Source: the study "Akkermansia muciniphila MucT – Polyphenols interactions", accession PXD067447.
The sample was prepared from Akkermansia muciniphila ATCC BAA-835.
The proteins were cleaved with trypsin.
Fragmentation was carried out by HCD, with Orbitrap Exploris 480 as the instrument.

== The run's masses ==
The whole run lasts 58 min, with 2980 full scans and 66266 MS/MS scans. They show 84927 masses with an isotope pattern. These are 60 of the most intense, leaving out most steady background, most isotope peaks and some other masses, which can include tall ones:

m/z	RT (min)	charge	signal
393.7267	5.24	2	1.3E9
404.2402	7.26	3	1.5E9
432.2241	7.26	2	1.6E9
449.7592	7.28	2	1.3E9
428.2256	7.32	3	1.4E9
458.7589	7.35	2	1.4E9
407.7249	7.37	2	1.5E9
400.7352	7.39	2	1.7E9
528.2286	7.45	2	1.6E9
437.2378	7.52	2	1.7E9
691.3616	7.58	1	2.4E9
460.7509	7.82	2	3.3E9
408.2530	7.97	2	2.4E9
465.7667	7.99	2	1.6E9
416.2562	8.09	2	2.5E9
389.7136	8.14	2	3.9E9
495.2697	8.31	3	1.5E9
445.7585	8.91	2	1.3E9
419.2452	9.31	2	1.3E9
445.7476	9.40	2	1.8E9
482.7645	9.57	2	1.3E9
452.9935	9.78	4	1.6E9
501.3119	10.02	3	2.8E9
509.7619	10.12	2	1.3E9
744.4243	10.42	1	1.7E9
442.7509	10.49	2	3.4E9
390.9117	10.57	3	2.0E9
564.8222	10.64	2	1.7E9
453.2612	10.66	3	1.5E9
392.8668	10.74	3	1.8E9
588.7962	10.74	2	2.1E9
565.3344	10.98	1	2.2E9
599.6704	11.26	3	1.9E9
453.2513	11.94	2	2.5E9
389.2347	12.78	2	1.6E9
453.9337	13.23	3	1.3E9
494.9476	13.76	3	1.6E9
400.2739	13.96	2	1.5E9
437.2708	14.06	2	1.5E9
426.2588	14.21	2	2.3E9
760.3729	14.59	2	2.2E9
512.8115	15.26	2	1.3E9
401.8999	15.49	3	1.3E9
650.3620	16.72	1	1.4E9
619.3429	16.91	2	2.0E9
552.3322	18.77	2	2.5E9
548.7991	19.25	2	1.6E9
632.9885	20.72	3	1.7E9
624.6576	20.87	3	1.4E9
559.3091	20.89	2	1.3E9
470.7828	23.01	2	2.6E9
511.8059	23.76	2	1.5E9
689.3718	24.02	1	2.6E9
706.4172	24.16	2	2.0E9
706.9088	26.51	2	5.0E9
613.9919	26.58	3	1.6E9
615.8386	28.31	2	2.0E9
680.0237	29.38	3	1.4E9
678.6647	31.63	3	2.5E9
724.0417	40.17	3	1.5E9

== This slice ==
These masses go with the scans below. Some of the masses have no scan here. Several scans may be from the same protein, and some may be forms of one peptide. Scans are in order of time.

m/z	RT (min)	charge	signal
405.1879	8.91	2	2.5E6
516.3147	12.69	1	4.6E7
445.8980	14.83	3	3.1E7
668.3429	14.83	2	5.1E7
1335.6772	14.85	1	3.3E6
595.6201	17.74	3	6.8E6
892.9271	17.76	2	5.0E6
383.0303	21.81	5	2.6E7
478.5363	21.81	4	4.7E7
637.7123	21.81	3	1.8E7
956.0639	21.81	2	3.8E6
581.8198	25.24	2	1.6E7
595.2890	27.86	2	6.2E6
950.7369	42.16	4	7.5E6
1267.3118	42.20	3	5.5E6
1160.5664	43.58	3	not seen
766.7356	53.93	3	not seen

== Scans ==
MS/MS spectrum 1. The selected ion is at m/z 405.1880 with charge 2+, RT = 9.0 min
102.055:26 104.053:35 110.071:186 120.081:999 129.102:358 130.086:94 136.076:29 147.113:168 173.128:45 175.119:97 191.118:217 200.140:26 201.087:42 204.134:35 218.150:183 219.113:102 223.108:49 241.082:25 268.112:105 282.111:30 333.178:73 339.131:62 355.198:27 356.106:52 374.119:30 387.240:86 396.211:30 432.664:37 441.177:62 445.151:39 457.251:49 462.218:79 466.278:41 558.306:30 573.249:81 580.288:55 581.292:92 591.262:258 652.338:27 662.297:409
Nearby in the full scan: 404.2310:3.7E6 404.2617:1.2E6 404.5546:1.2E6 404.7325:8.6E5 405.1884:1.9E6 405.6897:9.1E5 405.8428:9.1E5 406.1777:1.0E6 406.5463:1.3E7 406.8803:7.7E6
Proposed peptide: FAEEDAK [confident]
Peaks accounted for: 147.11 (y1) | 218.15 (y2) | 333.18 (y3) | 462.22 (y4) | 591.26 (y5) | 662.30 (y6) | 219.11 (b2) | 129.10 (y1-H2O) | 130.09 (y1-NH3) | 200.14 (y2-H2O) | 573.25 (y5-H2O) | 191.12 (a2) | 201.09 (internal AE) | 356.11 (internal EED-H2O) | 374.12 (internal EED) | 102.06 (E immonium) | 120.08 (F immonium)

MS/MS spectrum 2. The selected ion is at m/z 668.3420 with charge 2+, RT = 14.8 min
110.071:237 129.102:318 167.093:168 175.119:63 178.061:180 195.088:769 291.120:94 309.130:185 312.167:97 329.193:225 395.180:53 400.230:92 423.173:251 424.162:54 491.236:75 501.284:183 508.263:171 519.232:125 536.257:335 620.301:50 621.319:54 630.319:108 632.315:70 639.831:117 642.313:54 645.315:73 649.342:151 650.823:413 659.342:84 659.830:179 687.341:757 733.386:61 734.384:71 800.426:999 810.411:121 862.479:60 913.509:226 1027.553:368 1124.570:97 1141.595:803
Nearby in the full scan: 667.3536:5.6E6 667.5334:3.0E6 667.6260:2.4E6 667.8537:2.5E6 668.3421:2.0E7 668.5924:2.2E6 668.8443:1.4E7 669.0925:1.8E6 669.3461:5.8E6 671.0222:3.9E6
Proposed peptide: GHNNILGETAPGR [confident]
Peaks accounted for: 175.12 (y1) | 329.19 (y3) | 400.23 (y4) | 630.32 (y6) | 687.34 (y7) | 800.43 (y8) | 913.51 (y9) | 1027.55 (y10) | 1141.60 (y11) | 639.83 (y12^2) | 195.09 (b2) | 309.13 (b3) | 423.17 (b4) | 536.26 (b5) | 649.34 (b6) | 312.17 (y3-NH3) | 1124.57 (y11-NH3) | 291.12 (b3-H2O) | 519.23 (b5-NH3) | 632.32 (b6-NH3) | 167.09 (a2) | 395.18 (a4) | 508.26 (a5) | 659.34 (prec-H2O^2) | 659.83 (prec-NH3^2) | 110.07 (H immonium)

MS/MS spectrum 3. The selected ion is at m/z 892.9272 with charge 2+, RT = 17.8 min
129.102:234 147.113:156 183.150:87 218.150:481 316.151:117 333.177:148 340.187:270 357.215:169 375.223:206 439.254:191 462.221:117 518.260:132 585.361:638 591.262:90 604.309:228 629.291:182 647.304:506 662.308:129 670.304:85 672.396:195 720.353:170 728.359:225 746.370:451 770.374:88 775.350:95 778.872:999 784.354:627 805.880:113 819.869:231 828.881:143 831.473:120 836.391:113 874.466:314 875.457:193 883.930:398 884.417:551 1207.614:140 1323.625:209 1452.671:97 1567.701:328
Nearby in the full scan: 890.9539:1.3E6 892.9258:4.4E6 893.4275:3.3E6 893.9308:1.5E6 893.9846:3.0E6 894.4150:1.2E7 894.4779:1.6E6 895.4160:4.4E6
Relative to scan 1, this peptide measures about 975.48 Da heavier. Recurring here: that scan's y1, y2, y3, y4, y5 and y6.
Proposed peptide: LDSFDKNRFAEEDAK [confident]
Peaks accounted for: 147.11 (y1) | 218.15 (y2) | 333.18 (y3) | 462.22 (y4) | 591.26 (y5) | 662.31 (y6) | 1207.61 (y10) | 604.31 (y10^2) | 778.87 (y13^2) | 836.39 (y14^2) | 316.15 (b3) | 1323.63 (b11) | 1452.67 (b12) | 1567.70 (b13) | 784.35 (b13^2) | 819.87 (b14^2) | 129.10 (y1-H2O) | 775.35 (b13-H2O^2) | 883.93 (prec-H2O^2) | 884.42 (prec-NH3^2)

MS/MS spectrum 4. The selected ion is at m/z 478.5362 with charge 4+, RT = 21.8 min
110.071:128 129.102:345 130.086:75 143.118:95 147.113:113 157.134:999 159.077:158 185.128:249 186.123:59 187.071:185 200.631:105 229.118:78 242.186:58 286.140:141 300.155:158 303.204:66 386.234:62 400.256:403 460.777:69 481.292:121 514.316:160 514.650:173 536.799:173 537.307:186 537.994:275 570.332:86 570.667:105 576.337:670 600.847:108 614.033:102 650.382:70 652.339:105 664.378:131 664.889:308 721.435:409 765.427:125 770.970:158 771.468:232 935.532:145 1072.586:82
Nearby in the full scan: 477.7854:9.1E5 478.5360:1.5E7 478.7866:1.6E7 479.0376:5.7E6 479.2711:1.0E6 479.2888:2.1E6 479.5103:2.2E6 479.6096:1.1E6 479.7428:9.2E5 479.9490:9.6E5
Proposed peptide: ALDAVLKKHGLLDHPGVK [confident]
Peaks accounted for: 147.11 (y1) | 303.20 (y3) | 400.26 (y4) | 200.63 (y4^2) | 652.34 (y6) | 765.43 (y7) | 935.53 (y9) | 1072.59 (y10) | 536.80 (y10^2) | 600.85 (y11^2) | 664.89 (y12^2) | 721.44 (y13^2) | 481.29 (y13^3) | 770.97 (y14^2) | 514.32 (y14^3) | 537.99 (y15^3) | 576.34 (y16^3) | 614.03 (y17^3) | 460.78 (y17^4) | 185.13 (b2) | 300.16 (b3) | 129.10 (y1-H2O) | 130.09 (y1-NH3) | 157.13 (a2) | 159.08 (internal DA-CO) | 187.07 (internal DA) | 229.12 (internal LD) | 242.19 (internal LK) | 286.14 (internal DAV) | 110.07 (H immonium) | 514.65 (y14^3 iso1) | 771.47 (y14^2 iso1)

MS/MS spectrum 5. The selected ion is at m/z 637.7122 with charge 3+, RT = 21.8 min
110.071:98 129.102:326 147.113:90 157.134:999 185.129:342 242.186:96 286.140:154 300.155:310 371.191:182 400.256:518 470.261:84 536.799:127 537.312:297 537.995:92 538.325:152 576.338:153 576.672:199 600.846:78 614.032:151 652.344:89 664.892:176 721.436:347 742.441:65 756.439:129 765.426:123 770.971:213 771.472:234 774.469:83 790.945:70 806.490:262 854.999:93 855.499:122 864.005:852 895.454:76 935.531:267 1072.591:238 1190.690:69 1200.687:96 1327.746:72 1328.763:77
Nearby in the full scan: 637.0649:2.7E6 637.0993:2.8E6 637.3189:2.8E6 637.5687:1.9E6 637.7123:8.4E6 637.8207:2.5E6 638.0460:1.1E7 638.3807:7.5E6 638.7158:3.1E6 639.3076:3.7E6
The same neutral mass as scan 4, in a different charge state and at about the same time. The peaks in common include that scan's y10^2, y11^2, y12^2, y13^2, y14^2, y15^3, y16^3 and y17^3.
Proposed peptide: ALDAVLKKHGLLDHPGVK [confident]
Peaks accounted for: 147.11 (y1) | 400.26 (y4) | 537.31 (y5) | 652.34 (y6) | 765.43 (y7) | 935.53 (y9) | 1072.59 (y10) | 536.80 (y10^2) | 1200.69 (y11) | 600.85 (y11^2) | 664.89 (y12^2) | 721.44 (y13^2) | 770.97 (y14^2) | 806.49 (y15^2) | 538.00 (y15^3) | 864.01 (y16^2) | 576.34 (y16^3) | 614.03 (y17^3) | 185.13 (b2) | 300.16 (b3) | 371.19 (b4) | 470.26 (b5) | 756.44 (b14^2) | 129.10 (y1-H2O) | 855.00 (y16-H2O^2) | 157.13 (a2) | 242.19 (internal LK) | 286.14 (internal DAV) | 110.07 (H immonium) | 538.33 (y15^3 iso1) | 576.67 (y16^3 iso1) | 771.47 (y14^2 iso1) | 855.50 (y16-H2O^2 iso1)

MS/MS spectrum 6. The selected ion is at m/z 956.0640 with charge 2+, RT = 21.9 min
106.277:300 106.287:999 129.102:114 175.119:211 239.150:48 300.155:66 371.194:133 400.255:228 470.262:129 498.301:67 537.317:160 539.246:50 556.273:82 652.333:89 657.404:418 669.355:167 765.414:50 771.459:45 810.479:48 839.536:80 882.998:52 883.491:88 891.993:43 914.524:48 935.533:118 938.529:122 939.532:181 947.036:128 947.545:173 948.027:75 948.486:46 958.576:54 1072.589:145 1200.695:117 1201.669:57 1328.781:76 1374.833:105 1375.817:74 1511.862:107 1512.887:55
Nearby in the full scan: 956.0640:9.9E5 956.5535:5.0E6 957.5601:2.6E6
Same neutral mass as scan 5, in a different charge state and at about the same time. Shared peaks include scan 5's b5, y4, y5, y6, y7, y9, y10 and y11.
Proposed peptide: ALDAVLKKHGLLDHPGVK [confident]
Peaks accounted for: 400.26 (y4) | 537.32 (y5) | 652.33 (y6) | 765.41 (y7) | 935.53 (y9) | 1072.59 (y10) | 1200.70 (y11) | 1328.78 (y12) | 300.16 (b3) | 371.19 (b4) | 470.26 (b5) | 839.54 (b8) | 1374.83 (b13) | 1511.86 (b14) | 883.00 (b17^2) | 129.10 (y1-H2O) | 958.58 (b9-H2O) | 947.55 (prec-NH3^2)

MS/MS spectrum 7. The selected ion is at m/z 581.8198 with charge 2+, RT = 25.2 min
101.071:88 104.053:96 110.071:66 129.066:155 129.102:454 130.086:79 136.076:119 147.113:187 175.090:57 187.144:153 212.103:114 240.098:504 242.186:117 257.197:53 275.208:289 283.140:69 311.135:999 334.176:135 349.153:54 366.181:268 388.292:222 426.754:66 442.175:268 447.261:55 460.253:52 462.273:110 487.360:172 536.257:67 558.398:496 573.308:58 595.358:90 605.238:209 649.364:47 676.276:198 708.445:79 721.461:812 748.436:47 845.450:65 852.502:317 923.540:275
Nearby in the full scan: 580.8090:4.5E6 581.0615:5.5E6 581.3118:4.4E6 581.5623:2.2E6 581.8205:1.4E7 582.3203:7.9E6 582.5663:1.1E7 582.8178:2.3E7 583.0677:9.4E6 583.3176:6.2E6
Proposed peptide: [-17.0265]-QQAMYAVIKK [confident]
Peaks accounted for: 147.11 (y1) | 275.21 (y2) | 388.29 (y3) | 487.36 (y4) | 558.40 (y5) | 721.46 (y6) | 852.50 (y7) | 426.75 (y7^2) | 923.54 (y8) | 462.27 (y8^2) | 240.10 (b2) | 311.14 (b3) | 442.18 (b4) | 605.24 (b5) | 676.28 (b6) | 129.10 (y1-H2O) | 130.09 (y1-NH3) | 257.20 (y2-H2O) | 212.10 (a2) | 283.14 (a3) | 573.31 (prec-NH3^2) | 242.19 (internal IK) | 334.18 (internal YAV) | 447.26 (internal YAVI) | 101.07 (Q immonium) | 104.05 (M immonium) | 136.08 (Y immonium)
Apparently also in the isolation window: PRDIIILECTEAKAEGKPTSR, 4+, precursor 582.57. Ions: 460.25 (y4) | 595.36 (b5) | 708.45 (b6) | 845.45 (y8)

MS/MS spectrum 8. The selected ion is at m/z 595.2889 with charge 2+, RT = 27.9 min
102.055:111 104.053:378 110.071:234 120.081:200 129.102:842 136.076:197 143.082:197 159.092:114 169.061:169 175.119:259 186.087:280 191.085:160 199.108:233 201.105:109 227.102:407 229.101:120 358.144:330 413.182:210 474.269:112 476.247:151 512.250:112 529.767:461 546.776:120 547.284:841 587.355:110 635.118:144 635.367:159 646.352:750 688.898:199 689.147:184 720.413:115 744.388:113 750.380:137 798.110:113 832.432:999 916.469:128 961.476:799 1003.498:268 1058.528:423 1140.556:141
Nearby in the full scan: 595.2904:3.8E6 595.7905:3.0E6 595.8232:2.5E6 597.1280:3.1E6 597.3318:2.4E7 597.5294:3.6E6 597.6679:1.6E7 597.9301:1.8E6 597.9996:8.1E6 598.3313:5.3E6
Proposed peptide: MPEWVAETAR [confident]
Peaks accounted for: 175.12 (y1) | 476.25 (y4) | 547.28 (y5) | 646.35 (y6) | 832.43 (y7) | 961.48 (y8) | 1058.53 (y9) | 529.77 (y9^2) | 229.10 (b2) | 358.14 (b3) | 201.11 (a2) | 199.11 (internal PE-CO) | 227.10 (internal PE) | 413.18 (internal PEW) | 512.25 (internal PEWV) | 102.06 (E immonium) | 104.05 (M immonium) | 159.09 (W immonium)

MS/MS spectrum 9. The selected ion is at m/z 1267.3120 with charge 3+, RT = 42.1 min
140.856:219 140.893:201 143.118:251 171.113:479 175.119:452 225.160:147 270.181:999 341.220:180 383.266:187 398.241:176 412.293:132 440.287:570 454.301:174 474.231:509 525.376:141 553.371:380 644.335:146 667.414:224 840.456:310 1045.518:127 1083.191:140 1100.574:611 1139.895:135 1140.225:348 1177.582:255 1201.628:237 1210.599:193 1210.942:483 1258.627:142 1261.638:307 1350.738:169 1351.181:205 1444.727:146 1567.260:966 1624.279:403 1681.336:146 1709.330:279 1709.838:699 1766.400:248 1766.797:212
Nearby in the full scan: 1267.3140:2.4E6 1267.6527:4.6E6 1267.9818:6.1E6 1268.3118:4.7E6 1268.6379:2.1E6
Proposed peptide: AVVLGLNPSAEKQMRDYLSGPEGWTPYPVGIPSDR [fairly confident]
Peaks accounted for: 175.12 (y1) | 474.23 (y4) | 644.34 (y6) | 840.46 (y8) | 1100.57 (y10) | 1201.63 (y11) | 1444.73 (y13) | 1567.26 (y28^2) | 1624.28 (y29^2) | 1709.33 (y31^2) | 1177.58 (y32^3) | 171.11 (b2) | 270.18 (b3) | 383.27 (b4) | 440.29 (b5) | 553.37 (b6) | 667.41 (b7) | 1709.84 (y16-H2O) | 143.12 (a2) | 412.29 (a5) | 525.38 (a6) | 1261.64 (prec-NH3^3) | 398.24 (internal LGLN)

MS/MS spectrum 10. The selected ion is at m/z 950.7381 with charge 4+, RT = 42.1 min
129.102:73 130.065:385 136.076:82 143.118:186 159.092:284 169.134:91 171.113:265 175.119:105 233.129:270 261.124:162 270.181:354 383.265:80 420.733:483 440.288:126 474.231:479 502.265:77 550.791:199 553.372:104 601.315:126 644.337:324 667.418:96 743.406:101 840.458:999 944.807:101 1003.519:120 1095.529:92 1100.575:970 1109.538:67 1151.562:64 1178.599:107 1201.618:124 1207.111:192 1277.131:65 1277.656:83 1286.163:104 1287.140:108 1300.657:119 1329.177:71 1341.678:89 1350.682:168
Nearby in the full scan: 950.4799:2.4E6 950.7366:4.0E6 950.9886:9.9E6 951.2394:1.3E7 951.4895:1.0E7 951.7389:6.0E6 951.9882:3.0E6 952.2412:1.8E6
Same neutral mass as scan 9, in a different charge state and at about the same time. The peaks in common include that scan's b6, b7, y1, y4, y6, y8, y10 and y11.
Proposed peptide: AVVLGLNPSAEKQMRDYLSGPEGWTPYPVGIPSDR [fairly confident]
Peaks accounted for: 175.12 (y1) | 474.23 (y4) | 644.34 (y6) | 743.41 (y7) | 840.46 (y8) | 420.73 (y8^2) | 1003.52 (y9) | 502.27 (y9^2) | 1100.58 (y10) | 550.79 (y10^2) | 1201.62 (y11) | 601.32 (y11^2) | 171.11 (b2) | 270.18 (b3) | 383.27 (b4) | 440.29 (b5) | 553.37 (b6) | 667.42 (b7) | 1178.60 (b22^2) | 1207.11 (b23^2) | 1350.68 (b25^2) | 1341.68 (b25-H2O^2) | 143.12 (a2) | 233.13 (internal PY-CO) | 261.12 (internal PY) | 136.08 (Y immonium) | 159.09 (W immonium)

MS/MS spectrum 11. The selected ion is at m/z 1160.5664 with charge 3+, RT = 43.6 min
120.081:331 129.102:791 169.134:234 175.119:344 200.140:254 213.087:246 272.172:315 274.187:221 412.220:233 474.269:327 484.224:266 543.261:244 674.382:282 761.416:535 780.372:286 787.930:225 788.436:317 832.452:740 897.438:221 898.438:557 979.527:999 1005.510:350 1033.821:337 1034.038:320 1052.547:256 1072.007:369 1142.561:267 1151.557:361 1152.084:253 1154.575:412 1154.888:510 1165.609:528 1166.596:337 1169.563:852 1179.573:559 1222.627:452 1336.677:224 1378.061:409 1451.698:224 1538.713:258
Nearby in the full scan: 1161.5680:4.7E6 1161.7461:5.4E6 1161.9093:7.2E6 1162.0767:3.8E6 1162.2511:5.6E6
Proposed peptide: KFDEYQKLIEENAGQFSDNGWFASTVAEVR isolated at M+1 [fairly confident]
Peaks accounted for: 175.12 (y1) | 274.19 (y2) | 474.27 (y4) | 674.38 (y6) | 761.42 (y7) | 832.45 (y8) | 979.53 (y9) | 1222.63 (y11) | 1336.68 (y12) | 1451.70 (y13) | 1538.71 (y14) | 1052.55 (b8) | 1165.61 (b9) | 897.44 (b15^2) | 1072.01 (b18^2) | 898.44 (y16-H2O^2) | 120.08 (F immonium)

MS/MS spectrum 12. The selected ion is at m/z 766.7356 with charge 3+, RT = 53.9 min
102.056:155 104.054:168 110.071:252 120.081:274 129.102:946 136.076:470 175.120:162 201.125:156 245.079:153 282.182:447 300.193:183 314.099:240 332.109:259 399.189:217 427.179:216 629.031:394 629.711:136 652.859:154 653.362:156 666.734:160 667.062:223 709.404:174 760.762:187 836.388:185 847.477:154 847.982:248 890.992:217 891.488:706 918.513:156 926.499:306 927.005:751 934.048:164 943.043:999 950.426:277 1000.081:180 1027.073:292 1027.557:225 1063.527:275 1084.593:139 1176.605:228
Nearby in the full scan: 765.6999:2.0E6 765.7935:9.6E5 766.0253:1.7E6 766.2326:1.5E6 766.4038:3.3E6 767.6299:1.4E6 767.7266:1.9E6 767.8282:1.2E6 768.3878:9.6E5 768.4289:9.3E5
Proposed peptide: EDSLASYILKILNGSEEMRK isolated at M+2 [confident]
Peaks accounted for: 836.39 (y7) | 950.43 (y8) | 1063.53 (y9) | 1176.61 (y10) | 652.86 (y11^2) | 709.40 (y12^2) | 847.48 (y14^2) | 890.99 (y15^2) | 926.50 (y16^2) | 245.08 (b2) | 332.11 (b3) | 129.10 (y1-H2O) | 314.10 (b3-H2O) | 427.18 (b4-H2O) | 102.06 (a1) | 104.05 (M immonium) | 136.08 (Y immonium) | 653.36 (y11^2 iso1) | 847.98 (y14^2 iso1) | 891.49 (y15^2 iso1) | 927.01 (y16^2 iso1)

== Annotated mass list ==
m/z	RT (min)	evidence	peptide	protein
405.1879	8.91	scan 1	FAEEDAK	Redoxin domain protein (B2UMF4)
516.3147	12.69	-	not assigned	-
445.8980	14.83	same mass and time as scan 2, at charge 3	GHNNILGETAPGR	Redoxin domain protein (B2UMF4)
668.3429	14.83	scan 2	GHNNILGETAPGR	Redoxin domain protein (B2UMF4)
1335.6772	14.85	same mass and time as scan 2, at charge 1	GHNNILGETAPGR	Redoxin domain protein (B2UMF4)
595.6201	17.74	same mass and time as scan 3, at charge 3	LDSFDKNRFAEEDAK	Redoxin domain protein (B2UMF4)
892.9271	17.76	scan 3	LDSFDKNRFAEEDAK	Redoxin domain protein (B2UMF4)
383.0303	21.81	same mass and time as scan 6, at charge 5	ALDAVLKKHGLLDHPGVK	Redoxin domain protein (B2UMF4)
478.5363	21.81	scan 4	ALDAVLKKHGLLDHPGVK	Redoxin domain protein (B2UMF4)
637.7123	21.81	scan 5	ALDAVLKKHGLLDHPGVK	Redoxin domain protein (B2UMF4)
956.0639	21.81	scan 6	ALDAVLKKHGLLDHPGVK	Redoxin domain protein (B2UMF4)
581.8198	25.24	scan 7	[-17.0265]-QQAMYAVIKK	Redoxin domain protein (B2UMF4)
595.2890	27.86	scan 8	MPEWVAETAR	Redoxin domain protein (B2UMF4)
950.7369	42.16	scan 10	AVVLGLNPSAEKQMRDYLSGPEGWTPYPVGIPSDR	Redoxin domain protein (B2UMF4)
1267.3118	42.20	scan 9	AVVLGLNPSAEKQMRDYLSGPEGWTPYPVGIPSDR	Redoxin domain protein (B2UMF4)
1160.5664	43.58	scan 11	KFDEYQKLIEENAGQFSDNGWFASTVAEVR isolated at M+1	Redoxin domain protein (B2UMF4)
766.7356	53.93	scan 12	EDSLASYILKILNGSEEMRK isolated at M+2	Redoxin domain protein (B2UMF4)

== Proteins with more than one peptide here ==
- Scans 1, 2, 3, 4, 5, 6, 7, 8, 9, 10, 11 and 12: 9 peptides of Redoxin domain protein (Amuc_0260, B2UMF4). These scans cover residues 435-500, 534-558, 563-572, 581-610 and 637-656 of its 730 residues.